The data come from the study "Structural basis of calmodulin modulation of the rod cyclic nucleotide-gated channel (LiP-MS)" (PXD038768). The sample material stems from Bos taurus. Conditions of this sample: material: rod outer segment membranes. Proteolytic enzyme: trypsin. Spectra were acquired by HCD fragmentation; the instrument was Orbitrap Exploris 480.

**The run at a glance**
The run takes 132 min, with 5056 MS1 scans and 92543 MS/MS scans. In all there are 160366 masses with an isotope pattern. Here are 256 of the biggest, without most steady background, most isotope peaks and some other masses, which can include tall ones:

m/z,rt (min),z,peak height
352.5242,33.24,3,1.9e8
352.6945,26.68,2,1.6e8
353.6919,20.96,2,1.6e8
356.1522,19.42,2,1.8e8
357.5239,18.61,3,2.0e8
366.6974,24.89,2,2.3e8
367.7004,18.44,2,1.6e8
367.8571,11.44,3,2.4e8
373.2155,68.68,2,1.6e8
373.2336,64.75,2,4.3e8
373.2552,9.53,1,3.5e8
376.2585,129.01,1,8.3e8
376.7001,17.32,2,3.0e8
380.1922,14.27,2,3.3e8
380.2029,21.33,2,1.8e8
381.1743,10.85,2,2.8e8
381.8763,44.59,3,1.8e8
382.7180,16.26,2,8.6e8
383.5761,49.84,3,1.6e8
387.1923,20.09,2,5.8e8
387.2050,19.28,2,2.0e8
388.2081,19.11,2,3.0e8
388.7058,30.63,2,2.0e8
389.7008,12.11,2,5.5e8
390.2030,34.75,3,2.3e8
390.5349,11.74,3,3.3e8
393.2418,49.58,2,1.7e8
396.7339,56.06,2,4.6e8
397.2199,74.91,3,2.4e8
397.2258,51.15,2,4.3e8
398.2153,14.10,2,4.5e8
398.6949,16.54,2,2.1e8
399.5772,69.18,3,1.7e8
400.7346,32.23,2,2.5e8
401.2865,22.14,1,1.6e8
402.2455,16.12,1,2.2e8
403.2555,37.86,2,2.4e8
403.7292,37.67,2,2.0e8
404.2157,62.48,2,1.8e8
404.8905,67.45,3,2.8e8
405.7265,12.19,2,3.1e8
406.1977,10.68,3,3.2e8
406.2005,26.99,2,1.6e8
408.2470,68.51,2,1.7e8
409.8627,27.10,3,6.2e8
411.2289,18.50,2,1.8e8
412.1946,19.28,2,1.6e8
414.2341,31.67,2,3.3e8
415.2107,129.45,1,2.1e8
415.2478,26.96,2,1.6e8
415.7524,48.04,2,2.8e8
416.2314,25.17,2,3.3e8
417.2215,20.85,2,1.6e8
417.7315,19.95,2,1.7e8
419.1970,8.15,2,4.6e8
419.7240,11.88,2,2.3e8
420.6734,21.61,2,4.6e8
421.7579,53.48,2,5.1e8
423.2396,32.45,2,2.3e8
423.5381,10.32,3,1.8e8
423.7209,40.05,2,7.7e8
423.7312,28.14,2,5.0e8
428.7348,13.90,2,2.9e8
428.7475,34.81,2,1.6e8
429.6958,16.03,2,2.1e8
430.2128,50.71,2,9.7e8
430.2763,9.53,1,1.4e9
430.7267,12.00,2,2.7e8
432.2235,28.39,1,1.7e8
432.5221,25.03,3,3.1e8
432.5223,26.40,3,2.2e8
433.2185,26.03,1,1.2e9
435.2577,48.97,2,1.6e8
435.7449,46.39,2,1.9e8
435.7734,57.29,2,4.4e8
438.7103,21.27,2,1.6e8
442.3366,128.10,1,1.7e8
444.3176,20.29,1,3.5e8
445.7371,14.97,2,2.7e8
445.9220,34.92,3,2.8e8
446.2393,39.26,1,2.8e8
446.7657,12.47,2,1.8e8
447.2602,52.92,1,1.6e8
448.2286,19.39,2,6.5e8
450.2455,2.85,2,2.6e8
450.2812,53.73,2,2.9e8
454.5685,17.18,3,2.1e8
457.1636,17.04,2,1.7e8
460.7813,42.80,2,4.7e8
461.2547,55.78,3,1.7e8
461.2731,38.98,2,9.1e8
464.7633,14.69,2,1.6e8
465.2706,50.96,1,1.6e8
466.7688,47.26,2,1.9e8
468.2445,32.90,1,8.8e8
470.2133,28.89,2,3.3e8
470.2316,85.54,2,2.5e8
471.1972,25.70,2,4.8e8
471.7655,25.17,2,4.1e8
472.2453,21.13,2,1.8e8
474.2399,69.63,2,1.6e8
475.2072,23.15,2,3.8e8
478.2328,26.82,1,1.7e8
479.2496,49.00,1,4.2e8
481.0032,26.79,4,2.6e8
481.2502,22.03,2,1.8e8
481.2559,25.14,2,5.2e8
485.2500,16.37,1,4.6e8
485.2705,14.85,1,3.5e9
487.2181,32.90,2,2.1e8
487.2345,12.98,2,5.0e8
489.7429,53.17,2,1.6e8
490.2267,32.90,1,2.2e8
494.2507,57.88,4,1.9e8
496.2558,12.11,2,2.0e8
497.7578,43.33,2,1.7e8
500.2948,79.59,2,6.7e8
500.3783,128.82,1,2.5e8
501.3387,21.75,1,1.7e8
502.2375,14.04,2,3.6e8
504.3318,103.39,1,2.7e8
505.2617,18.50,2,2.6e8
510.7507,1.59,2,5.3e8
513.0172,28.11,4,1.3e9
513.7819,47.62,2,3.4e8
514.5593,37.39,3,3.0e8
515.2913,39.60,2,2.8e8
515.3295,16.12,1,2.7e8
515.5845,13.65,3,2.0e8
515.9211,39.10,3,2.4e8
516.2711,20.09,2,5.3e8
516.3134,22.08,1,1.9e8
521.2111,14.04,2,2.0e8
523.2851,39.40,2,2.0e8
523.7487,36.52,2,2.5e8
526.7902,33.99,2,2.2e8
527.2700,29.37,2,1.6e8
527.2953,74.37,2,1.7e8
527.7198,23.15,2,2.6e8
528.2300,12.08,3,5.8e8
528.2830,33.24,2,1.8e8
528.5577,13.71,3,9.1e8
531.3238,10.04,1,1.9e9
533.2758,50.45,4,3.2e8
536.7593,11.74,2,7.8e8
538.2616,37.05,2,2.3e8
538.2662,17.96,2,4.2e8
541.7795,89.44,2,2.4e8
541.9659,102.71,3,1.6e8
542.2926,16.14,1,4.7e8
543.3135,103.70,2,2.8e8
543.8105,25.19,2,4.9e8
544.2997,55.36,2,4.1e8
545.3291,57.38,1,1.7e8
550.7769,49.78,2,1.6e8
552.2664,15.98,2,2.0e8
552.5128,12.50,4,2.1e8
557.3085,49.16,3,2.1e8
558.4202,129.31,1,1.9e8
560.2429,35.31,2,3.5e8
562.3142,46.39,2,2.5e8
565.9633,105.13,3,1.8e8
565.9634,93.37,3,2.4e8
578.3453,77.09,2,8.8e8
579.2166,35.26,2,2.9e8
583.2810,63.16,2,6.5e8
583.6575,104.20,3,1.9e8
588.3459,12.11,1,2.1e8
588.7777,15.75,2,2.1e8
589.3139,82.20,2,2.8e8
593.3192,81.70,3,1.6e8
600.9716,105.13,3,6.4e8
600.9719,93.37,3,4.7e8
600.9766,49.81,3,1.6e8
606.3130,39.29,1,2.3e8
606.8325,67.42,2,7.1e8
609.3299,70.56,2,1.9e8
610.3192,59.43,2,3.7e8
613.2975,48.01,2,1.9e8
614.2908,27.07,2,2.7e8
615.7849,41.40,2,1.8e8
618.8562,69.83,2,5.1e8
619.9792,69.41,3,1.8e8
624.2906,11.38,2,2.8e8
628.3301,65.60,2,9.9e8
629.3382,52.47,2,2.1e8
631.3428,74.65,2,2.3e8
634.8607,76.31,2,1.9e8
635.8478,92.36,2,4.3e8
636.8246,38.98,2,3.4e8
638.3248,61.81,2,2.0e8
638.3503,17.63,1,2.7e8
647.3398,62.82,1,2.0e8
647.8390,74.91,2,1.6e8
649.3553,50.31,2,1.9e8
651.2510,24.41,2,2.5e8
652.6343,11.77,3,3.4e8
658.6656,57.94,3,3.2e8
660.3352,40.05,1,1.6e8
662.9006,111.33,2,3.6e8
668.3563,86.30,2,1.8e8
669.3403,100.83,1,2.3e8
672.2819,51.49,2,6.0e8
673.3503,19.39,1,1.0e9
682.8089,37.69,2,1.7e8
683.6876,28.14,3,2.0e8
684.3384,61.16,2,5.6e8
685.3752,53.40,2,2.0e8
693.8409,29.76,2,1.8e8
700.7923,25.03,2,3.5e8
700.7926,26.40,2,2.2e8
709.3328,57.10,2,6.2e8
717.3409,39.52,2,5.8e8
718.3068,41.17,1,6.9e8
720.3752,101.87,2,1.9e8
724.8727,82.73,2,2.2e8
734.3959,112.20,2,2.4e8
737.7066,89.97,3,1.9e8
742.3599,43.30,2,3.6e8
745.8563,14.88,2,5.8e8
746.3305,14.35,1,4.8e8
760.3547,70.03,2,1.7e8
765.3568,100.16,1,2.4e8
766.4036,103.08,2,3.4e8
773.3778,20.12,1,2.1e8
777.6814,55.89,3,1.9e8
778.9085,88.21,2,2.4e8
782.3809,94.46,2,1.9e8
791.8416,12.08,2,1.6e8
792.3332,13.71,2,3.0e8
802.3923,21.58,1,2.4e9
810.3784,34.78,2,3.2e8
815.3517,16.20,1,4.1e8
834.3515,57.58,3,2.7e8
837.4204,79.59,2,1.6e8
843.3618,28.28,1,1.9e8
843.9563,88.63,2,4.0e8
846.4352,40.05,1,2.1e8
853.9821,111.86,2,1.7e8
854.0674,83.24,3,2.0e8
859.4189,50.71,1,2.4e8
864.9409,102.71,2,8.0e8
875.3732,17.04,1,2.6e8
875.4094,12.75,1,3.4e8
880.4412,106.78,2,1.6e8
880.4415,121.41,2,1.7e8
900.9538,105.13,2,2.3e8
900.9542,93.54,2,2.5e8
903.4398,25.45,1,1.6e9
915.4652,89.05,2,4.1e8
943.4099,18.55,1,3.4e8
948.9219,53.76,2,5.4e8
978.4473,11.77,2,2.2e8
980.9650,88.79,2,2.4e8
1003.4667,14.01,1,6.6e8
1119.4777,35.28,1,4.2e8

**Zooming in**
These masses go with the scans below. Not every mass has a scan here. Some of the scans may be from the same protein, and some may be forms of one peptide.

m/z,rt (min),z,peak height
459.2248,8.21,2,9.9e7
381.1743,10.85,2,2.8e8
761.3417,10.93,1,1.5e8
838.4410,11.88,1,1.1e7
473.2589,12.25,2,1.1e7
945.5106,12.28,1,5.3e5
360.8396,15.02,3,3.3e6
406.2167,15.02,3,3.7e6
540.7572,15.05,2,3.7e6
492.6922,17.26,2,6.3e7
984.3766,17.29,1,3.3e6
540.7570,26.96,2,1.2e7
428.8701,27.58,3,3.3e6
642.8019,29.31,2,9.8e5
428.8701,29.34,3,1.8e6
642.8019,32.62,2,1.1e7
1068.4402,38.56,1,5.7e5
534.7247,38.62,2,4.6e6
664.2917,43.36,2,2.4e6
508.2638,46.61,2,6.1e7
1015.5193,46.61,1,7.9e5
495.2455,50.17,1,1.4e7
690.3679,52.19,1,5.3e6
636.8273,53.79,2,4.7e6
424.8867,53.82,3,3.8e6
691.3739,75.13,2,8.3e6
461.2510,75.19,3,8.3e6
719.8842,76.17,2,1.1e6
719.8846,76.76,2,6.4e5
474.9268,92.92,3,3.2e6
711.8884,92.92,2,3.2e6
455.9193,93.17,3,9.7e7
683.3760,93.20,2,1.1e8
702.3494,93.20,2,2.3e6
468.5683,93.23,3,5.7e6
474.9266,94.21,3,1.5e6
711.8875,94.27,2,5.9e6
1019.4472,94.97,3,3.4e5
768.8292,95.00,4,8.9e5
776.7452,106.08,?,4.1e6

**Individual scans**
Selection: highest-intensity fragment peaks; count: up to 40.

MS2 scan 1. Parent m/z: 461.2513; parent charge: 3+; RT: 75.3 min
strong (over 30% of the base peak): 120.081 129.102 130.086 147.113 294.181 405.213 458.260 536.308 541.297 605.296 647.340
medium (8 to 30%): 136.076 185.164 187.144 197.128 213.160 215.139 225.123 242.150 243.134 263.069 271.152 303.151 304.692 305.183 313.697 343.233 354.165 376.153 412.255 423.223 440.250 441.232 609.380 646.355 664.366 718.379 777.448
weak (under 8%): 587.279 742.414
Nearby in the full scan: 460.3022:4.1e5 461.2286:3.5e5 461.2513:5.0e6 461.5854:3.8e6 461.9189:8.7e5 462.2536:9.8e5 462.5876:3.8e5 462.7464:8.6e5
Ions assigned: 147.113 y1 +K, 294.181 y2 +F, 423.223 y3 +E, 536.308 y4 +I, 664.366 y5 +Q, 777.448 y6 +L, 343.233 b3 +KTI, 458.260 b4 +D, 605.296 b5 +M[Oxidation], 303.151 b5^2+, 718.379 b6 +L, 129.102 y1-18, 130.086 y1-17, 405.213 y3-18, 646.355 y5-18, 647.340 y5-17, 440.250 b4-18, 441.232 b4-17, 541.297 b5-64, 587.279 b5-18, 187.144 int. TI-28, 197.128 int. TI-18, 215.139 int. TI, 225.123 int. IE-18, 242.150 int. LQ, 243.134 int. IE, 263.069 int. DM[Oxidation], 376.153 int. IDM[Oxidation], 120.081 imm F
Ranked matches: {"KTIDM[Oxidation]LQIEFK": "99%"}

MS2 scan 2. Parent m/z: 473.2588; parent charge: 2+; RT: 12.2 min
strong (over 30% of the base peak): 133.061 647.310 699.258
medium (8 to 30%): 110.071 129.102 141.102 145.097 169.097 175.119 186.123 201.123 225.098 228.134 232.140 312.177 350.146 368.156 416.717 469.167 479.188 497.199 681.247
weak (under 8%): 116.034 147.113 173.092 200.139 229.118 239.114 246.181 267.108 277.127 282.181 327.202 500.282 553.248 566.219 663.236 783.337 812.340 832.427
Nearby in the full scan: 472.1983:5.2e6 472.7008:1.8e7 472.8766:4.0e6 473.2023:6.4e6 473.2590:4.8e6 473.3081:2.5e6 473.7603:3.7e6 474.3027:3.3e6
Ions assigned: 175.119 y1 +R, 232.140 y2 +G, 647.310 y6, 832.427 y7 +K[Carbamidomethyl], 416.717 y7^2+, 500.282 b4, 282.181 b2-17
Ranked matches: {"IK[Carbamidomethyl]SNVDGR": "90%"}

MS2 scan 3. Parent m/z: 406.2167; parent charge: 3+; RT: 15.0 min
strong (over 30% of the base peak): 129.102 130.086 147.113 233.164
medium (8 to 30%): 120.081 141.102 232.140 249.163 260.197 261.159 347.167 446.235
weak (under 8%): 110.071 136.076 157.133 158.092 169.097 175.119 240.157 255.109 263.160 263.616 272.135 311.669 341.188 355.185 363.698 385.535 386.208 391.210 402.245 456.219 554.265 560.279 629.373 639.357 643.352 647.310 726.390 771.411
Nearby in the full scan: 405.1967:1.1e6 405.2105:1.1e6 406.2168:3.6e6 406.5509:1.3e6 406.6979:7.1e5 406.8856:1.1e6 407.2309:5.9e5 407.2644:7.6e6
Against scan 2, this peptide measures about 271.13 Da heavier. The peaks in common include that scan's y1, y2 and y6. Moved by the same mass: scan 2's b4 to 771.411 (b6 here).
Ions assigned: 175.119 y1 +R, 232.140 y2 +G, 347.167 y3 +D, 446.235 y4 +V, 560.279 y5 +N, 647.310 y6 +S, 272.135 b2 +DR, 771.411 b6, 386.208 b6^2+, 158.092 y1-17, 255.109 b2-17, 639.357 b5-18
Ranked matches: {"DRIK[Carbamidomethyl]SNVDGR": "75%", "another sequence or form": "25%"}

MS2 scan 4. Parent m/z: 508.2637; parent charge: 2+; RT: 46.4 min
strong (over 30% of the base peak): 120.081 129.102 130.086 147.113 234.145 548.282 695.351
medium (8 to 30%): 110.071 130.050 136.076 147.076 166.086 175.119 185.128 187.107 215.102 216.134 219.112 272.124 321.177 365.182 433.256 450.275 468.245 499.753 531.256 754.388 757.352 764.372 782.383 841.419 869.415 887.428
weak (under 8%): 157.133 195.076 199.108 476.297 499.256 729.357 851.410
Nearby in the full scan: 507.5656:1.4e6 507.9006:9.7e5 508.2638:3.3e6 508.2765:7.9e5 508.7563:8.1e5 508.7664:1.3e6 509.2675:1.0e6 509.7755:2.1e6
Ions assigned: 147.113 y1 +K, 234.145 y2 +S, 321.177 y3 +S, 468.245 y4 +F, 433.256 b3 +RYL, 548.282 b4 +D, 695.351 b5 +F, 782.383 b6 +S, 869.415 b7 +S, 129.102 y1-18, 130.086 y1-17, 216.134 y2-18, 531.256 b4-17, 764.372 b6-18, 851.410 b7-18, 754.388 a6, 841.419 a7, 499.256 precursor-18^2+, 499.753 precursor-17^2+, 120.081 imm F, 136.076 imm Y
Ranked matches: {"RYLDFSSK": "99%"}

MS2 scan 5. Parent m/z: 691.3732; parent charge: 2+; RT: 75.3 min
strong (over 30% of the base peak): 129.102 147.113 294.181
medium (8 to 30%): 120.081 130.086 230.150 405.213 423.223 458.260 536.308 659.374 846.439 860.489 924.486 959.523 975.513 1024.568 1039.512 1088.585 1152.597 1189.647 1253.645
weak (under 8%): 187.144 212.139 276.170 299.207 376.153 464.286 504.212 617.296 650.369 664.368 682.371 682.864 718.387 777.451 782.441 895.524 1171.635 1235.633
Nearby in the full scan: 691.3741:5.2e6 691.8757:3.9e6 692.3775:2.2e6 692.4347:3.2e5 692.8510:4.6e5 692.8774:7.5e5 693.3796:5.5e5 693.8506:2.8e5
Same neutral mass as scan 1, in a different charge state and at about the same time. Shared peaks include that scan's b4, b6, y1, y2, y3, y4, y5 and y6.
Ions assigned: 147.113 y1 +K, 294.181 y2 +F, 423.223 y3 +E, 536.308 y4 +I, 664.368 y5 +Q, 777.451 y6 +L, 924.486 y7 +M[Oxidation], 1039.512 y8 +D, 1152.597 y9 +I, 1253.645 y10 +T, 230.150 b2 +KT, 458.260 b4 +ID, 718.387 b6 +M[Oxidation]L, 846.439 b7 +Q, 959.523 b8 +I, 1235.633 b10 +EF, 129.102 y1-18, 130.086 y1-17, 276.170 y2-18, 405.213 y3-18, 860.489 y7-64, 975.513 y8-64, 1189.647 y10-64, 212.139 b2-18, 782.441 b7-64, 895.524 b8-64, 1024.568 b9-64, 1171.635 b10-64, 659.374 precursor-64^2+, 682.371 precursor-18^2+, 682.864 precursor-17^2+, 376.153 int. IDM[Oxidation], 504.212 int. DM[Oxidation]LQ, 120.081 imm F
Ranked matches: {"KTIDM[Oxidation]LQIEFK": "99%"}

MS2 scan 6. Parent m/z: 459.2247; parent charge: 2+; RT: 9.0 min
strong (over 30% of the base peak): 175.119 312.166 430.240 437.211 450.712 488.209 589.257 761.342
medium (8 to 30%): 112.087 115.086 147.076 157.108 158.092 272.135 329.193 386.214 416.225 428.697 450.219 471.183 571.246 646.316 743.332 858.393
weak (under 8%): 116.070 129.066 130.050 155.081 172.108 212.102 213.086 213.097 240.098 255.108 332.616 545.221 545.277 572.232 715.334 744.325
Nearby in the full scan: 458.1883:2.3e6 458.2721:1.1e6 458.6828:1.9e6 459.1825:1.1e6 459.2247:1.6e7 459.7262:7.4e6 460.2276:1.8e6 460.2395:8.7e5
Ions assigned: 175.119 y1 +R, 329.193 y3 +PG, 430.240 y4 +T, 646.316 y6 +TD, 761.342 y7 +D, 272.135 b2 +RD, 488.209 b4 +TD, 589.257 b5 +T, 743.332 b7 +PG, 157.108 y1-18, 158.092 y1-17, 312.166 y3-17, 255.108 b2-17, 471.183 b4-17, 571.246 b5-18, 572.232 b5-17, 715.334 a7, 450.219 precursor-18^2+, 450.712 precursor-17^2+, 155.081 int. PG, 112.087 imm R-17
Ranked matches: {"RDTDTPGR": "99%"}

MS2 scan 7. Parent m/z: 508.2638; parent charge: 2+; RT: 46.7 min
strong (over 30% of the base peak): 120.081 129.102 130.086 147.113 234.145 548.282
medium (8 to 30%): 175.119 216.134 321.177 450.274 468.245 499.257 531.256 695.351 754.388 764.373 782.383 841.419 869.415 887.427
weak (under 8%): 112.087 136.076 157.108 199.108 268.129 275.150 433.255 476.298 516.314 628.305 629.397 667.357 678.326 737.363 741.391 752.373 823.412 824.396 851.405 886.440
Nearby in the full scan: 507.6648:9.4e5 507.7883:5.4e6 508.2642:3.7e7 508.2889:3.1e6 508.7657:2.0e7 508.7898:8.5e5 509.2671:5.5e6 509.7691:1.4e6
The same precursor as scan 4 and at about the same time. Recurring here: scan 4's b4, b5, b6, b7, y1, y2, y3 and y4.
Ions assigned: 147.113 y1 +K, 234.145 y2 +S, 321.177 y3 +S, 468.245 y4 +F, 433.255 b3 +RYL, 548.282 b4 +D, 695.351 b5 +F, 782.383 b6 +S, 869.415 b7 +S, 129.102 y1-18, 130.086 y1-17, 216.134 y2-18, 531.256 b4-17, 678.326 b5-17, 764.373 b6-18, 851.405 b7-18, 667.357 a5, 754.388 a6, 841.419 a7, 499.257 precursor-18^2+, 112.087 imm R-17, 120.081 imm F, 136.076 imm Y
Ranked matches: {"RYLDFSSK": "99%"}

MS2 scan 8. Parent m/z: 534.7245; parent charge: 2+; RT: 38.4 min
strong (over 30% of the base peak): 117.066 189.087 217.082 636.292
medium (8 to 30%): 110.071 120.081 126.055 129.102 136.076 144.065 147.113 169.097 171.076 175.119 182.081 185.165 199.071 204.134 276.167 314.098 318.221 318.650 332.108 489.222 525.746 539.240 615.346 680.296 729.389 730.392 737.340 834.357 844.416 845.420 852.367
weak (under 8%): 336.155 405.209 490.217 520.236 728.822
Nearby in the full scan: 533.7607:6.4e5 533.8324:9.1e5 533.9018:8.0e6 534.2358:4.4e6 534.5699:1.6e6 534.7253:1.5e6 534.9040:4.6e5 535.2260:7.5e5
Ions assigned: 539.240 y4, 636.292 y5 +P, 318.650 y5^2+, 737.340 y6 +T, 852.367 y7 +D, 217.082 b2 +DT, 332.108 b3 +D, 834.357 y7-18, 199.071 b2-18, 314.098 b3-18, 189.087 a2, 120.081 imm F
Ranked matches: {"DTDTPGRC[Carbamidomethyl]F": "99%"}

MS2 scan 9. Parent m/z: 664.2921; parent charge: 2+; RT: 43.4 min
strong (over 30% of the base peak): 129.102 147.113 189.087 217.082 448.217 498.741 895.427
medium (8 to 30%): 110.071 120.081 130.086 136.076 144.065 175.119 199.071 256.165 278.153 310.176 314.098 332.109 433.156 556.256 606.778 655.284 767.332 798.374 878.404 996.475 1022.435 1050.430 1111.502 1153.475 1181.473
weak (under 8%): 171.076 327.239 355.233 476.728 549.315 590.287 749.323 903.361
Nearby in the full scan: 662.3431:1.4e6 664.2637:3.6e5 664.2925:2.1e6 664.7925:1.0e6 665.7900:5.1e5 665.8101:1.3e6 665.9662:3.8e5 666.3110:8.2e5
Relative to scan 8, this peptide measures about 259.14 Da heavier. Shared peaks include scan 8's b2 and b3. Shifted by that mass, divided by the ion's charge: that scan's y4 to 798.374 (y6 here), y5 to 895.427 (y7 here), y5^2+ to 448.217 (y7^2+ here), y6 to 996.475 (y8 here), y7 to 1111.502 (y9 here).
Ions assigned: 147.113 y1 +K, 278.153 y2 +M, 798.374 y6, 895.427 y7 +P, 448.217 y7^2+, 996.475 y8 +T, 498.741 y8^2+, 1111.502 y9 +D, 556.256 y9^2+, 606.778 y10^2+ +T, 217.082 b2 +DT, 332.109 b3 +D, 433.156 b4 +T, 903.361 b8, 1050.430 b9 +F, 1181.473 b10 +M, 129.102 y1-18, 130.086 y1-17, 878.404 y7-17, 199.071 b2-18, 314.098 b3-18, 189.087 a2, 1022.435 a9, 1153.475 a10, 655.284 precursor-18^2+, 749.323 int. PGRC[Carbamidomethyl]FM, 120.081 imm F
Ranked matches: {"DTDTPGRC[Carbamidomethyl]FMK": "99%"}

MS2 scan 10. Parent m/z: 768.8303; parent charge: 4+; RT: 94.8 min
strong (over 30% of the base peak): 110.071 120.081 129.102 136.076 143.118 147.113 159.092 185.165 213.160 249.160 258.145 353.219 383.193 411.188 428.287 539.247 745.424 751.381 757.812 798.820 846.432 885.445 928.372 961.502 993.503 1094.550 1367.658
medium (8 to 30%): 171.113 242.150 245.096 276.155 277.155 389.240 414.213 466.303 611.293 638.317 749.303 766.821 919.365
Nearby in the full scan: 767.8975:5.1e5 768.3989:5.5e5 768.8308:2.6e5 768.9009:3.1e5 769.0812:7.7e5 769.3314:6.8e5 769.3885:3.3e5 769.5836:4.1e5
Ions assigned: 147.113 y1 +K, 276.155 y2 +E, 389.240 y3 +L, 745.424 y6 +GWL, 961.502 y8 +SE, 757.812 y12^2+, 928.372 y15^2+ +PED, 277.155 b2 +YL, 414.213 b3 +H, 885.445 b8, 129.102 y1-18, 258.145 y2-18, 749.303 y12-17^2+, 919.365 y15-18^2+, 249.160 a2, 110.071 imm H, 136.076 imm Y, 159.092 imm W
Ranked matches: {"YLHTALEGM[Oxidation]ANPEDPEC[Carbamidomethyl]ESEGWLLEK with a potassium ion in place of a proton (+37.956 Da); the site is not settled": "40%", "another sequence or form": "60%"}

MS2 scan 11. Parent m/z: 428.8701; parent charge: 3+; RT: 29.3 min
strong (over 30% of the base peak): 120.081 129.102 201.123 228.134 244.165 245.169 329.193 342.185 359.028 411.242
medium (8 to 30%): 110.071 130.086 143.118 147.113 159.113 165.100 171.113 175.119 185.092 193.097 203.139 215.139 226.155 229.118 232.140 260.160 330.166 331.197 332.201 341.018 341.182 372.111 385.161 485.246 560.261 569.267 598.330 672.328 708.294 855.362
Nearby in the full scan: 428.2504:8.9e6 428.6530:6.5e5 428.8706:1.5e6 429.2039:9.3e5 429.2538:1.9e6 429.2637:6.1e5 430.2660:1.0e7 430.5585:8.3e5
Ions assigned: 175.119 y1 +R, 232.140 y2 +G, 329.193 y3 +P, 165.100 y3^2+, 569.267 y9^2+, 855.362 b6, 560.261 y9-18^2+, 120.081 imm F
Ranked matches: {"FYRDTD[Carbamidomethyl]TPGR": "35%", "FYRD[Carbamidomethyl]TDTPGR": "30%", "[Carbamidomethyl]-FYRDTDTPGR": "5%", "another sequence or form": "30%"}

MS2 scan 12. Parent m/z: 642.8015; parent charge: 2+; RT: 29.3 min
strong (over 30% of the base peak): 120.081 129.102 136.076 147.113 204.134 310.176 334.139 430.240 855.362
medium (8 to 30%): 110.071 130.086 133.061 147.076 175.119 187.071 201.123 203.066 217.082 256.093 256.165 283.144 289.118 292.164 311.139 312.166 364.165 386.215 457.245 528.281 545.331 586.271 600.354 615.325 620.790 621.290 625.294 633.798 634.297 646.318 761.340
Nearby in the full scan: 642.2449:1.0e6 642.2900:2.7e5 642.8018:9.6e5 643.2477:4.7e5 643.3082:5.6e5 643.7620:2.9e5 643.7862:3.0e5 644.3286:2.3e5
Ions assigned: no assignments
Ranked matches: no peptide assigned

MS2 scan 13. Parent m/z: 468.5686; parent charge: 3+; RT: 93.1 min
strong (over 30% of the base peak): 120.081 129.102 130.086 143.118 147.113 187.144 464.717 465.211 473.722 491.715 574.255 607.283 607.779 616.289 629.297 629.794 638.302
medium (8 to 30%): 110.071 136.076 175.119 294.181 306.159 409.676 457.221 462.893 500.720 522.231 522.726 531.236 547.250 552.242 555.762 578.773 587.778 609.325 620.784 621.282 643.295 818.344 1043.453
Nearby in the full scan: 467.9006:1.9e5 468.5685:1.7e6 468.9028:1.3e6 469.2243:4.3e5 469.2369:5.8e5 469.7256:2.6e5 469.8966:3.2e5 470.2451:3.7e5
Ions assigned: 147.113 y1 +K, 294.181 y2 +F, 574.255 y4 +IE[Cation:Ca], 473.722 y7^2+ +MLQ, 531.236 y8^2+ +D, 587.778 y9^2+ +I, 638.302 y10^2+ +T, 555.762 b9^2+, 629.297 b10^2+ +F, 129.102 y1-18, 130.086 y1-17, 464.717 y7-18^2+, 465.211 y7-17^2+, 1043.453 y8-18, 522.231 y8-18^2+, 522.726 y8-17^2+, 578.773 y9-18^2+, 629.794 y10-17^2+, 547.250 b9-17^2+, 620.784 b10-17^2+, 462.893 precursor-17^3+, 120.081 imm F, 621.282 b10-17^2+ isotope
Ranked matches: {"KTIDMLQIEFK and a calcium ion in place of two protons (+37.947 Da), position not fixed by the fragments": "90%"}

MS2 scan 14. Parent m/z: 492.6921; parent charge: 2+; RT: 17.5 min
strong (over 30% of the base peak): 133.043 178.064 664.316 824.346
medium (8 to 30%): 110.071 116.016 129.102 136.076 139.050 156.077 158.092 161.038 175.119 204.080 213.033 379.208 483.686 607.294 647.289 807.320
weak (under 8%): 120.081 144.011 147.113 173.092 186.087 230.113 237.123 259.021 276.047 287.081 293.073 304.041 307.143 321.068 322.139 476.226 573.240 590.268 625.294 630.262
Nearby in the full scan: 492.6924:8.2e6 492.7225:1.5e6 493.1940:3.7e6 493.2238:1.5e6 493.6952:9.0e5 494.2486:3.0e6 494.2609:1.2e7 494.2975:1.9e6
Ions assigned: 175.119 y1 +R, 379.208 y3 +GF, 607.294 y5 +NN, 664.316 y6 +G, 824.346 y7 +C[Carbamidomethyl], 321.068 b2 +C[Carbamidomethyl]C[Carbamidomethyl], 158.092 y1-17, 476.226 y4-17, 590.268 y5-17, 647.289 y6-17, 807.320 y7-17, 133.043 a1, 293.073 a2, 483.686 precursor-18^2+, 120.081 imm F
Ranked matches: {"C[Carbamidomethyl]C[Carbamidomethyl]GNNGFR": "99%"}

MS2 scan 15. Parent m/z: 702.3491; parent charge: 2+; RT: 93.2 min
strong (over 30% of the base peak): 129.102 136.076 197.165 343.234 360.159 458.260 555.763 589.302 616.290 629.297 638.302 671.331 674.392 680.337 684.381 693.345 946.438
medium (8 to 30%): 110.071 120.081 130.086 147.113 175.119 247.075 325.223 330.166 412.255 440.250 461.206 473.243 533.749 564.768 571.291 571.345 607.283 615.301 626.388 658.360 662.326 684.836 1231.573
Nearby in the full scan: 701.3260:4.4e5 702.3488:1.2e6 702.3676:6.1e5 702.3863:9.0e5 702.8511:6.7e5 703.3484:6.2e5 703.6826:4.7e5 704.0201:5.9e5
Same neutral mass as scan 13, at another charge and at about the same time. Recurring here: that scan's b9^2+, b10^2+, y1 and y10^2+.
Ions assigned: 147.113 y1 +K, 946.438 y7, 638.302 y10^2+ +TID, 343.234 b3 +KTI, 458.260 b4 +D, 589.302 b5 +M, 555.763 b9^2+, 629.297 b10^2+ +F, 129.102 y1-18, 130.086 y1-17, 325.223 b3-18, 440.250 b4-18, 571.291 b5-18, 684.381 b6-18, 693.345 precursor-18^2+, 247.075 int. DM, 330.166 int. TID, 360.159 int. IDM, 461.206 int. TIDM, 473.243 int. IDML, 120.081 imm F
Ranked matches: {"KTIDMLQIEFK plus a calcium ion in place of two protons (+37.947 Da), site not determined": "90%"}

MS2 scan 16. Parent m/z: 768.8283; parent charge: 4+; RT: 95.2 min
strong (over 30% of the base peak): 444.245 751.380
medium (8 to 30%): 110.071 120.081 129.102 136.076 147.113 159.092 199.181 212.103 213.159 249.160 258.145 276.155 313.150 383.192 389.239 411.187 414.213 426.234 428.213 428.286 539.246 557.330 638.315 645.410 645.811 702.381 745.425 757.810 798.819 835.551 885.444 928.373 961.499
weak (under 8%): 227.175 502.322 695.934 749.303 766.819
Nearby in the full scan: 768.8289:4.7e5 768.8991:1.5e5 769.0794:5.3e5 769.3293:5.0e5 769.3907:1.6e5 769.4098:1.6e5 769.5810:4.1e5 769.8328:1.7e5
Ions assigned: 147.113 y1 +K, 276.155 y2 +E, 389.239 y3 +L, 502.322 y4 +L, 745.425 y6 +GW, 961.499 y8 +SE, 757.810 y12^2+, 928.373 y15^2+ +PED, 414.213 b3 +YLH, 885.444 b8, 129.102 y1-18, 258.145 y2-18, 749.303 y12-17^2+, 249.160 a2, 110.071 imm H, 136.076 imm Y, 159.092 imm W
Ranked matches: {"YLHTALEGM[Oxidation]ANPEDPEC[Carbamidomethyl]ESEGWLLEK, carrying a calcium ion in place of two protons (+37.947 Da) at an undetermined site": "40%", "another sequence or form": "60%"}

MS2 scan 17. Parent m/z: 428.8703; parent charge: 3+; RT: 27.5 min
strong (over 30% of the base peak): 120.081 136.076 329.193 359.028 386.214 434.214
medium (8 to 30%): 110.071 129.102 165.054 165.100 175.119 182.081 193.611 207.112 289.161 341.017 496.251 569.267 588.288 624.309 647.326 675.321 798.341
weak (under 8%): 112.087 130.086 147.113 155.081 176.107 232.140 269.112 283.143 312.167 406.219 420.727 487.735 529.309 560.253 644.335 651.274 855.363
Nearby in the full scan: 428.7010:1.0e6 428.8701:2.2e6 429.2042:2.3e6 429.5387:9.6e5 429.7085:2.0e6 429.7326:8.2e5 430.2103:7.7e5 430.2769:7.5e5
Ions assigned: 175.119 y1 +R, 232.140 y2 +G, 329.193 y3 +P, 165.100 y3^2+, 487.735 y8^2+, 569.267 y9^2+ +Y, 855.363 b6, 312.167 y3-17, 207.112 y4-17^2+, 283.143 a2, 155.081 int. PG, 112.087 imm R-17, 120.081 imm F, 136.076 imm Y
Ranked matches: {"FYRDTD[Carbamidomethyl]TPGR": "35%", "FYRD[Carbamidomethyl]TDTPGR": "35%", "another sequence or form": "30%"}

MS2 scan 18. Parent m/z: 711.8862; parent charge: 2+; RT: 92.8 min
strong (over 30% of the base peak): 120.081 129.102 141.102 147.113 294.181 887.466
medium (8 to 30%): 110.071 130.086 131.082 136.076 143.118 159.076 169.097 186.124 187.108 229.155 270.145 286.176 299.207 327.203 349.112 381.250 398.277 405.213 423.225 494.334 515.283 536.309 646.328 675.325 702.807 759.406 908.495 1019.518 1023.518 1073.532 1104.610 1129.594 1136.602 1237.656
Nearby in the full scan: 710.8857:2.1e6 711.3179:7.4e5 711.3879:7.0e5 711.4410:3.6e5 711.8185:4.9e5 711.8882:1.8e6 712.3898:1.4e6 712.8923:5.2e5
Against scan 1, this peptide measures about 41.03 Da heavier. Recurring here: that scan's y1, y2, y3 and y4. Moved by the same mass: that scan's b5 to 646.328, b6 to 759.406.
Ions assigned: 147.113 y1 +K, 294.181 y2 +F, 423.225 y3 +E, 536.309 y4 +I, 908.495 y7 +MLQ, 1023.518 y8 +D, 1136.602 y9 +I, 1237.656 y10 +T, 186.124 b1 +[Carbamidomethyl]-K, 515.283 b4 +TID, 646.328 b5 +M, 759.406 b6 +L, 887.466 b7 +Q, 1129.594 b9 +IE, 129.102 y1-18, 130.086 y1-17, 405.213 y3-18, 270.145 b2-17, 120.081 imm F
Ranked matches: {"[Carbamidomethyl]-KTIDMLQIEFK": "60%", "K[Carbamidomethyl]TIDMLQIEFK": "25%"}

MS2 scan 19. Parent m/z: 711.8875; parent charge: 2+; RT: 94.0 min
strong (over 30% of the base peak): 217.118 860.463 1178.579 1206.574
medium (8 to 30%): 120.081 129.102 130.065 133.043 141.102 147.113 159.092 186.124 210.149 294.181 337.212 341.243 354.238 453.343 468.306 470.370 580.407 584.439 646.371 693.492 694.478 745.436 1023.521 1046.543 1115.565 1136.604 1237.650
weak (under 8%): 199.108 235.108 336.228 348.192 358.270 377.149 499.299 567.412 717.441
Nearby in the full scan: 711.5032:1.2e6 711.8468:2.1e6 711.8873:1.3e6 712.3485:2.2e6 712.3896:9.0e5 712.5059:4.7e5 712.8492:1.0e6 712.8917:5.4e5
Ions assigned: 147.113 y1 +K, 294.181 y2 +F, 1023.521 y8, 1136.604 y9 +I, 1237.650 y10 +T, 129.102 y1-18, 120.081 imm F
Ranked matches: {"K[Carbamidomethyl]TIDMLQIEFK": "20%", "[Carbamidomethyl]-KTIDMLQIEFK": "15%", "another sequence or form": "65%"}

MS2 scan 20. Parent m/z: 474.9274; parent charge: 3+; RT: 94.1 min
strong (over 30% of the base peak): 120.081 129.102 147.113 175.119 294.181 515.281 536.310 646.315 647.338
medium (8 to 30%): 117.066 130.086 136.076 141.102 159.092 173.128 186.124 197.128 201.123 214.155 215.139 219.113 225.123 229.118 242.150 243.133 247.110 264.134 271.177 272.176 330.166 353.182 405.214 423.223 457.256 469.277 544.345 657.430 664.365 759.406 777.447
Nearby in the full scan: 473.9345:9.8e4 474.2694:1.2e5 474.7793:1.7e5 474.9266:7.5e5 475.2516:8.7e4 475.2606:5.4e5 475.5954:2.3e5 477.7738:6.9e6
Against scan 1, this peptide measures about 41.03 Da heavier. Shared peaks include that scan's y1, y2, y3, y4, y5 and y6. Shifted by that mass: that scan's b6 to 759.406.
Ions assigned: 147.113 y1 +K, 294.181 y2 +F, 423.223 y3 +E, 536.310 y4 +I, 664.365 y5 +Q, 777.447 y6 +L, 186.124 b1 +[Carbamidomethyl]-K, 515.281 b4 +TID, 759.406 b6 +ML, 129.102 y1-18, 130.086 y1-17, 405.214 y3-18, 647.338 y5-17, 197.128 int. TI-18, 201.123 int. ID-28, 214.155 int. LQ-28, 215.139 int. TI, 225.123 int. IE-18, 229.118 int. ID, 242.150 int. LQ, 243.133 int. IE, 330.166 int. TID, 120.081 imm F
Ranked matches: {"[Carbamidomethyl]-KTIDMLQIEFK": "75%", "K[Carbamidomethyl]TIDMLQIEFK": "10%", "another sequence or form": "15%"}

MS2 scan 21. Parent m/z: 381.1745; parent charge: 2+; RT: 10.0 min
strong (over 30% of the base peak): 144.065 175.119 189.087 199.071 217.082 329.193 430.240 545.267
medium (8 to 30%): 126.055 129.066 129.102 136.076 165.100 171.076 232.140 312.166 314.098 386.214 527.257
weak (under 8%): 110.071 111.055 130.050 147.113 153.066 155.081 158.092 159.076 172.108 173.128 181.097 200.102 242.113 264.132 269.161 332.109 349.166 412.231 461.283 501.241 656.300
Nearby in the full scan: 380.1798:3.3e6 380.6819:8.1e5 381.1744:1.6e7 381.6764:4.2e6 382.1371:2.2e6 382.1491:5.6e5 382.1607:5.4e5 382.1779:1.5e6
Compared with scan 6, the neutral mass is about 156.10 Da lighter. The peaks in common include scan 6's y1, y3 and y4. Shifted by that mass: scan 6's b4 to 332.109 (b3 here).
Ions assigned: 175.119 y1 +R, 232.140 y2 +G, 329.193 y3 +P, 430.240 y4 +T, 545.267 y5 +D, 217.082 b2 +DT, 332.109 b3 +D, 158.092 y1-17, 312.166 y3-17, 412.231 y4-18, 527.257 y5-18, 264.132 y5-18^2+, 199.071 b2-18, 314.098 b3-18, 189.087 a2, 155.081 int. PG
Ranked matches: {"DTDTPGR": "98%"}

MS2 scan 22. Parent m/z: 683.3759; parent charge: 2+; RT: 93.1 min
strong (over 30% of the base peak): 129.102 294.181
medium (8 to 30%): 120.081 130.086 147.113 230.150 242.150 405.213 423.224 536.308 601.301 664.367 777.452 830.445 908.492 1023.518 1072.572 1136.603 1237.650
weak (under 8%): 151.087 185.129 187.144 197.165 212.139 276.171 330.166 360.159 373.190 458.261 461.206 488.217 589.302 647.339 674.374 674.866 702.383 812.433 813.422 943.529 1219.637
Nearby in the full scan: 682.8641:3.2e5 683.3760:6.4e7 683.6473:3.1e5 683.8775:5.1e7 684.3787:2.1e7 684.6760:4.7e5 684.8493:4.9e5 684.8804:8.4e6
Against scan 5, this peptide measures about 15.99 Da lighter. Recurring here: that scan's b2, b4, y1, y2, y3, y4, y5 and y6. Moved by the same mass: that scan's b6 to 702.383, b7 to 830.445, b8 to 943.529, b10 to 1219.637, y7 to 908.492.
Ions assigned: 147.113 y1 +K, 294.181 y2 +F, 423.224 y3 +E, 536.308 y4 +I, 664.367 y5 +Q, 777.452 y6 +L, 908.492 y7 +M, 1023.518 y8 +D, 1136.603 y9 +I, 1237.650 y10 +T, 230.150 b2 +KT, 458.261 b4 +ID, 589.302 b5 +M, 702.383 b6 +L, 830.445 b7 +Q, 943.529 b8 +I, 1072.572 b9 +E, 1219.637 b10 +F, 129.102 y1-18, 130.086 y1-17, 276.171 y2-18, 405.213 y3-18, 647.339 y5-17, 212.139 b2-18, 812.433 b7-18, 813.422 b7-17, 674.374 precursor-18^2+, 674.866 precursor-17^2+, 242.150 int. LQ, 330.166 int. TID, 360.159 int. IDM, 373.190 int. MLQ, 461.206 int. TIDM, 488.217 int. DMLQ, 120.081 imm F
Ranked matches: {"KTIDMLQIEFK": "99%"}

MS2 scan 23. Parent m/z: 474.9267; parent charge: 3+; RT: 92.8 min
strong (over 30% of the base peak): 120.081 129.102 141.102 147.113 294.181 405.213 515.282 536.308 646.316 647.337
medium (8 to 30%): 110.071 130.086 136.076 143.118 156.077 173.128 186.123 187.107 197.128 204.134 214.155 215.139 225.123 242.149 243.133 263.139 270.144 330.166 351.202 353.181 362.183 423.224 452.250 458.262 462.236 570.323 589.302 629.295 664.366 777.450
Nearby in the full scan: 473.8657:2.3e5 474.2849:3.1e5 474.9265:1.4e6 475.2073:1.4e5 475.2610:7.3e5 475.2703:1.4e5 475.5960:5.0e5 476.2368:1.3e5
Relative to scan 22, this peptide measures about 57.02 Da heavier. The peaks in common include that scan's y1, y2, y3, y4, y5 and y6. Shifted by that mass: that scan's b4 to 515.282, b5 to 646.316.
Ions assigned: 147.113 y1 +K, 294.181 y2 +F, 423.224 y3 +E, 536.308 y4 +I, 664.366 y5 +Q, 777.450 y6 +L, 186.123 b1 +[Carbamidomethyl]-K, 515.282 b4 +TID, 646.316 b5 +M, 129.102 y1-18, 130.086 y1-17, 405.213 y3-18, 647.337 y5-17, 270.144 b2-17, 629.295 b5-17, 197.128 int. TI-18, 214.155 int. LQ-28, 215.139 int. TI, 225.123 int. IE-18, 242.149 int. LQ, 243.133 int. IE, 330.166 int. TID, 120.081 imm F
Ranked matches: {"[Carbamidomethyl]-KTIDMLQIEFK": "85%", "another sequence or form": "15%"}

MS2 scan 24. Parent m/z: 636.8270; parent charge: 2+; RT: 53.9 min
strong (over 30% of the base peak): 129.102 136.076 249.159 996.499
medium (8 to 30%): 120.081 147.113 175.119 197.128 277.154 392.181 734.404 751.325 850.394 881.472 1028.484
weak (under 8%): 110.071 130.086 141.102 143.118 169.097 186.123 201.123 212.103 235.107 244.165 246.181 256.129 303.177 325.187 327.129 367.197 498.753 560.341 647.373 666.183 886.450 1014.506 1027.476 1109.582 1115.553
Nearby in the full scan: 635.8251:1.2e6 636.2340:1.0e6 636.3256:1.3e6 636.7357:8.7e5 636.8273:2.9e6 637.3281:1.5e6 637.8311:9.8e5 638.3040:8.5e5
Ions assigned: 147.113 y1 +K, 246.181 y2 +V, 560.341 y4 +K[Carbamidomethyl]E, 647.373 y5 +S, 734.404 y6 +S, 881.472 y7 +F, 996.499 y8 +D, 498.753 y8^2+, 1109.582 y9 +L, 277.154 b2 +YL, 392.181 b3 +D, 1027.476 b8, 129.102 y1-18, 130.086 y1-17, 249.159 a2, 235.107 int. FS, 120.081 imm F, 136.076 imm Y
Ranked matches: {"YLDFSSK[Carbamidomethyl]EVK": "45%", "YLDFSSKE[Carbamidomethyl]VK": "30%", "another sequence or form": "25%"}

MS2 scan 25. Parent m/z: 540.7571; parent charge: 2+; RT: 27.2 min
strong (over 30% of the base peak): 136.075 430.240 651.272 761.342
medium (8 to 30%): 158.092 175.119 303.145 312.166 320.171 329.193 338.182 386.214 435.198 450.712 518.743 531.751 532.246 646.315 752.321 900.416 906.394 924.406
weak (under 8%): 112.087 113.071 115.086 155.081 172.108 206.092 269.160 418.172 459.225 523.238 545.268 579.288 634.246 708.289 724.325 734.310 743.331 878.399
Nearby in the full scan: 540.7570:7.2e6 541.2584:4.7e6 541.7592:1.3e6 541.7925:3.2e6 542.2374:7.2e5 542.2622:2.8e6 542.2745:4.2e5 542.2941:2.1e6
Compared with scan 6, the neutral mass is about 163.06 Da heavier. Recurring here: that scan's y1, y3, y4, y6 and y7. Shifted by that mass: that scan's b2 to 435.198 (b3 here), b4 to 651.272 (b5 here), b5 to 752.321 (b6 here), b7 to 906.394 (b8 here).
Ions assigned: 175.119 y1 +R, 329.193 y3 +PG, 430.240 y4 +T, 545.268 y5 +D, 646.315 y6 +T, 761.342 y7 +D, 459.225 y8^2+ +R, 320.171 b2 +YR, 435.198 b3 +D, 651.272 b5 +TD, 752.321 b6 +T, 906.394 b8 +PG, 158.092 y1-17, 312.166 y3-17, 743.331 y7-18, 900.416 y8-17, 450.712 y8-17^2+, 303.145 b2-17, 418.172 b3-17, 634.246 b5-17, 734.310 b6-18, 724.325 a6, 878.399 a8, 531.751 precursor-18^2+, 532.246 precursor-17^2+, 155.081 int. PG, 112.087 imm R-17, 136.075 imm Y
Ranked matches: {"YRDTDTPGR": "99%"}

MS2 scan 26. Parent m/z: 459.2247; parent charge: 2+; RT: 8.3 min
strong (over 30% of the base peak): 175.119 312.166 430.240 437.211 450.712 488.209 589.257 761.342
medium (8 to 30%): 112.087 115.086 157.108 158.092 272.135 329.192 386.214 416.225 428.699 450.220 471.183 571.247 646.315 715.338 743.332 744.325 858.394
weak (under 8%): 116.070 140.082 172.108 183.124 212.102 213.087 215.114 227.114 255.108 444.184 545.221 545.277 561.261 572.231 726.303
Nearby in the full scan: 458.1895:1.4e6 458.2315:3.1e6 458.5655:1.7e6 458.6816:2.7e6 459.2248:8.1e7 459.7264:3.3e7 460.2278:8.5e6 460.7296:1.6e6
The same precursor as scan 6. Shared peaks include that scan's b4, b5, b7, y1, y3, y4, y6 and y7.
Ions assigned: 175.119 y1 +R, 329.192 y3 +PG, 430.240 y4 +T, 646.315 y6 +TD, 761.342 y7 +D, 272.135 b2 +RD, 488.209 b4 +TD, 589.257 b5 +T, 743.332 b7 +PG, 157.108 y1-18, 158.092 y1-17, 215.114 y2-17, 312.166 y3-17, 255.108 b2-17, 471.183 b4-17, 571.247 b5-18, 572.231 b5-17, 726.303 b7-17, 561.261 a5, 715.338 a7, 450.220 precursor-18^2+, 450.712 precursor-17^2+, 112.087 imm R-17
Ranked matches: {"RDTDTPGR": "99%"}

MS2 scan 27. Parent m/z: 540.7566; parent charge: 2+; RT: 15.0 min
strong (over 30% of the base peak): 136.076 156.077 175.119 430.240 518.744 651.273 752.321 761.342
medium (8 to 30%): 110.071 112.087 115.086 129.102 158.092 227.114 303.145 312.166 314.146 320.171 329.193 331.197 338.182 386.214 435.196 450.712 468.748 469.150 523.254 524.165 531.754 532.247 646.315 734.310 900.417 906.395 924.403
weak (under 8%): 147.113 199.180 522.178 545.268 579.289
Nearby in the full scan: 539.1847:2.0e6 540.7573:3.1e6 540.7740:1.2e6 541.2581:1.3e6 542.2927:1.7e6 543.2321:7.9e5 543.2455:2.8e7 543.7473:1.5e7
Same precursor as scan 25, but 12 min earlier. Shared peaks include scan 25's b6, b8, y1, y3, y4, y5, y6 and y7.
Ions assigned: 175.119 y1 +R, 329.193 y3 +PG, 430.240 y4 +T, 545.268 y5 +D, 646.315 y6 +T, 761.342 y7 +D, 320.171 b2 +YR, 435.196 b3 +D, 651.273 b5 +TD, 752.321 b6 +T, 906.395 b8 +PG, 158.092 y1-17, 312.166 y3-17, 900.417 y8-17, 450.712 y8-17^2+, 303.145 b2-17, 734.310 b6-18, 531.754 precursor-18^2+, 532.247 precursor-17^2+, 112.087 imm R-17, 136.076 imm Y
Ranked matches: {"YRDTDTPGR": "99%"}

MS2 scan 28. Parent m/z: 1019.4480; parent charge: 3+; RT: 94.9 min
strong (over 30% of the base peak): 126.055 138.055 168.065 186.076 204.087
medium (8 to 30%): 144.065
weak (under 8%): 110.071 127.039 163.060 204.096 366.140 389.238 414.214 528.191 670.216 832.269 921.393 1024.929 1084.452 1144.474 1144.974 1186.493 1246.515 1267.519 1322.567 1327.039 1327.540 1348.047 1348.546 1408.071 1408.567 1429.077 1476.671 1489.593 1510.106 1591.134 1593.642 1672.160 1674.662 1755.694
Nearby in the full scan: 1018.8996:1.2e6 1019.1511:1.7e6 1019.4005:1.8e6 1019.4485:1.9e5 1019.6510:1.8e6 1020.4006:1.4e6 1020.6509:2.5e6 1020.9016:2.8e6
Ions assigned: no assignments
Ranked matches: no peptide assigned

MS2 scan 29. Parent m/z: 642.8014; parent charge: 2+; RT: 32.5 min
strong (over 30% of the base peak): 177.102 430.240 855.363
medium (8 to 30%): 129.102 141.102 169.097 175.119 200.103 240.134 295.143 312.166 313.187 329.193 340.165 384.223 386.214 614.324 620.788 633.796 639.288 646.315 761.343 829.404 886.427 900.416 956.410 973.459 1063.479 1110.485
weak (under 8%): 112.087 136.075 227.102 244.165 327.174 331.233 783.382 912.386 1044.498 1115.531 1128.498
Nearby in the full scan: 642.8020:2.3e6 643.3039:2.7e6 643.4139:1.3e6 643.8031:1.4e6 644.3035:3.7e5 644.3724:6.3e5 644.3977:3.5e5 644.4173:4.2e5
Against scan 25, the neutral mass is about 204.09 Da heavier. Shared peaks include that scan's y1, y3, y4, y6 and y7. Shifted by that mass: that scan's b3 to 639.288 (b4 here), b5 to 855.363 (b6 here), b6 to 956.410 (b7 here), b8 to 1110.485 (b9 here).
Ions assigned: 175.119 y1 +R, 329.193 y3 +PG, 430.240 y4 +T, 646.315 y6 +TD, 761.343 y7 +D, 639.288 b4, 855.363 b6 +TD, 956.410 b7 +T, 1110.485 b9 +PG, 312.166 y3-17, 900.416 y8-17, 1063.479 y9-17, 177.102 a1, 340.165 a2, 633.796 precursor-18^2+, 112.087 imm R-17, 136.075 imm Y
Ranked matches: {"[Carbamidomethyl]-FYRDTDTPGR": "70%", "another sequence or form": "30%"}

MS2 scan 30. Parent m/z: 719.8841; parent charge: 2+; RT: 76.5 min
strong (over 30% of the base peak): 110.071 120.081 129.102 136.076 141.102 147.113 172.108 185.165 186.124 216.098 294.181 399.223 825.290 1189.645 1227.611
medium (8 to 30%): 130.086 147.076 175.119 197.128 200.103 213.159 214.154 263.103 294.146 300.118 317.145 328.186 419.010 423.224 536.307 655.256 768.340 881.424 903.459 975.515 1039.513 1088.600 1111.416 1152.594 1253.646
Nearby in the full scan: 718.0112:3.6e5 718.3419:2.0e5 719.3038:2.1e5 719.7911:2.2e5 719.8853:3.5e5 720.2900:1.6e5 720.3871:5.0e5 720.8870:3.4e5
Against scan 1, the neutral mass is about 57.02 Da heavier. Recurring here: scan 1's y1, y2, y3 and y4.
Ions assigned: 147.113 y1 +K, 294.181 y2 +F, 423.224 y3 +E, 536.307 y4 +I, 1039.513 y8, 1152.594 y9 +I, 1253.646 y10 +T, 903.459 b7, 129.102 y1-18, 130.086 y1-17, 975.515 y8-64, 1088.600 y9-64, 1189.645 y10-64, 120.081 imm F
Ranked matches: {"K[Carbamidomethyl]TIDM[Oxidation]LQIEFK": "50%", "[Carbamidomethyl]-KTIDM[Oxidation]LQIEFK": "40%"}

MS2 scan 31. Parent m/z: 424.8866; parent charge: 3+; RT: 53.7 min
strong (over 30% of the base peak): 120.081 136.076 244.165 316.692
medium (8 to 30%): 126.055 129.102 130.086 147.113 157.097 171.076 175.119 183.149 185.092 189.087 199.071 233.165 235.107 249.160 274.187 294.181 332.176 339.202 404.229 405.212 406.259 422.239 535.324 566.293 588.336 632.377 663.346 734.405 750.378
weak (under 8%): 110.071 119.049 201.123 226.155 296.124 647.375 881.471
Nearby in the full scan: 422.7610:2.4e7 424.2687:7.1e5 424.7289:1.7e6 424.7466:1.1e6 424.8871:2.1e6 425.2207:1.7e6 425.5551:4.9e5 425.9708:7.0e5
Ions assigned: 147.113 y1 +K, 647.375 y5, 734.405 y6 +S, 881.471 y7 +F, 129.102 y1-18, 130.086 y1-17, 249.160 a2, 120.081 imm F, 136.076 imm Y
Ranked matches: {"YLDFSSK[Carbamidomethyl]EVK": "25%", "YLDFSSKE[Carbamidomethyl]VK": "15%", "another sequence or form": "60%"}

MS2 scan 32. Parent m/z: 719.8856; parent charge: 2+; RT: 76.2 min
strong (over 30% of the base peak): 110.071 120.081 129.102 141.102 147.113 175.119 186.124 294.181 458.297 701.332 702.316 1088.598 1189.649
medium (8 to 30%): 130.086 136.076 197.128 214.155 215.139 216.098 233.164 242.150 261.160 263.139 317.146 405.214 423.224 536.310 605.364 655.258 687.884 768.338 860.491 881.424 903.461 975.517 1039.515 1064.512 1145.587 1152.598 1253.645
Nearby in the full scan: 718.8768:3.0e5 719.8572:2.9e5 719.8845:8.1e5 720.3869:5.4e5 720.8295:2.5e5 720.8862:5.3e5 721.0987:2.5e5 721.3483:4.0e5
Against scan 1, the neutral mass is about 57.02 Da heavier. The peaks in common include scan 1's y1, y2, y3 and y4.
Ions assigned: 147.113 y1 +K, 294.181 y2 +F, 423.224 y3 +E, 536.310 y4 +I, 1039.515 y8, 1152.598 y9 +I, 1253.645 y10 +T, 903.461 b7, 1145.587 b9 +IE, 129.102 y1-18, 130.086 y1-17, 405.214 y3-18, 860.491 y7-64, 975.517 y8-64, 1088.598 y9-64, 1189.649 y10-64, 687.884 precursor-64^2+, 120.081 imm F
Ranked matches: {"K[Carbamidomethyl]TIDM[Oxidation]LQIEFK": "55%", "[Carbamidomethyl]-KTIDM[Oxidation]LQIEFK": "35%"}

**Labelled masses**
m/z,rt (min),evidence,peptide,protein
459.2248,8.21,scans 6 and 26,RDTDTPGR,PRPH2
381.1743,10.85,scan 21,DTDTPGR,PRPH2
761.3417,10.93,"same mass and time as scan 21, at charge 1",DTDTPGR,PRPH2
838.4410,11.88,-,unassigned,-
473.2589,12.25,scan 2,IK[Carbamidomethyl]SNVDGR,PRPH2
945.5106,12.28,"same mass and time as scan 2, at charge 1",IK[Carbamidomethyl]SNVDGR,PRPH2
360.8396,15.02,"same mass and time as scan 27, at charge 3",YRDTDTPGR,PRPH2
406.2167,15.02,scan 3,DRIK[Carbamidomethyl]SNVDGR (uncertain),"PRPH2, if the peptide is right"
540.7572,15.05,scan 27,YRDTDTPGR,PRPH2
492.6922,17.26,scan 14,C[Carbamidomethyl]C[Carbamidomethyl]GNNGFR,PRPH2
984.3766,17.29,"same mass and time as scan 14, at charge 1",C[Carbamidomethyl]C[Carbamidomethyl]GNNGFR,PRPH2
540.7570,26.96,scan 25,YRDTDTPGR,PRPH2
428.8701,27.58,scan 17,FYRDTD[Carbamidomethyl]TPGR (only a guess),"PRPH2, if the peptide is right"
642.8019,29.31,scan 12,unassigned,-
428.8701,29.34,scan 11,FYRDTD[Carbamidomethyl]TPGR (only a guess),"PRPH2, if the peptide is right"
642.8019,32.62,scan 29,[Carbamidomethyl]-FYRDTDTPGR (uncertain),"PRPH2, if the peptide is right"
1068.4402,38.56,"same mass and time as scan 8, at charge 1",DTDTPGRC[Carbamidomethyl]F,PRPH2
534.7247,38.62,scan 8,DTDTPGRC[Carbamidomethyl]F,PRPH2
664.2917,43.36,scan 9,DTDTPGRC[Carbamidomethyl]FMK,PRPH2
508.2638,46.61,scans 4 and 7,RYLDFSSK,PRPH2
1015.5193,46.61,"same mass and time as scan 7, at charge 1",RYLDFSSK,PRPH2
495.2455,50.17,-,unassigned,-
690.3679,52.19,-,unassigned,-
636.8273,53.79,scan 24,YLDFSSK[Carbamidomethyl]EVK (only a guess),"PRPH2, if the peptide is right"
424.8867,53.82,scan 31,YLDFSSK[Carbamidomethyl]EVK (only a guess),"PRPH2, if the peptide is right"
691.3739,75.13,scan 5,KTIDM[Oxidation]LQIEFK,PRPH2
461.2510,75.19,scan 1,KTIDM[Oxidation]LQIEFK,PRPH2
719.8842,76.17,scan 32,K[Carbamidomethyl]TIDM[Oxidation]LQIEFK (site uncertain),PRPH2
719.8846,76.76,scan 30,K[Carbamidomethyl]TIDM[Oxidation]LQIEFK (site uncertain),PRPH2
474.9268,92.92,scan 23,[Carbamidomethyl]-KTIDMLQIEFK,PRPH2
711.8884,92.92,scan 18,[Carbamidomethyl]-KTIDMLQIEFK (site uncertain),PRPH2
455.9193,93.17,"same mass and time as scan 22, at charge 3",KTIDMLQIEFK,PRPH2
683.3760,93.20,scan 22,KTIDMLQIEFK,PRPH2
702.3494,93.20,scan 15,KTIDMLQIEFK with a calcium ion in place of two protons (+37.947 Da) (unlocalised),PRPH2
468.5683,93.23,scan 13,KTIDMLQIEFK with a calcium ion in place of two protons (+37.947 Da) (unlocalised),PRPH2
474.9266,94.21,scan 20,[Carbamidomethyl]-KTIDMLQIEFK (site uncertain),PRPH2
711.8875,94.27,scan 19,K[Carbamidomethyl]TIDMLQIEFK (only a guess),"PRPH2, if the peptide is right"
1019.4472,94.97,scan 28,unassigned,-
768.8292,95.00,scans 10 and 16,YLHTALEGM[Oxidation]ANPEDPEC[Carbamidomethyl]ESEGWLLEK with a calcium ion in place of two protons (+37.947 Da) (unlocalised) (only a guess),"PRPH2, if the peptide is right"
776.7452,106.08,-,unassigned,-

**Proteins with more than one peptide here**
- Scans 1, 2, 4, 5, 6, 7, 8, 9, 13, 14, 15, 18, 20, 21, 22, 23, 25, 26, 27, 30 and 32: 9 peptides of Peripherin-2 (PRPH2, P17810). These scans cover residues 141-172, 183-190 and 196-203 of its 346 residues. Scans 3, 10, 11, 16, 17, 19, 24, 29 and 31 may belong here too.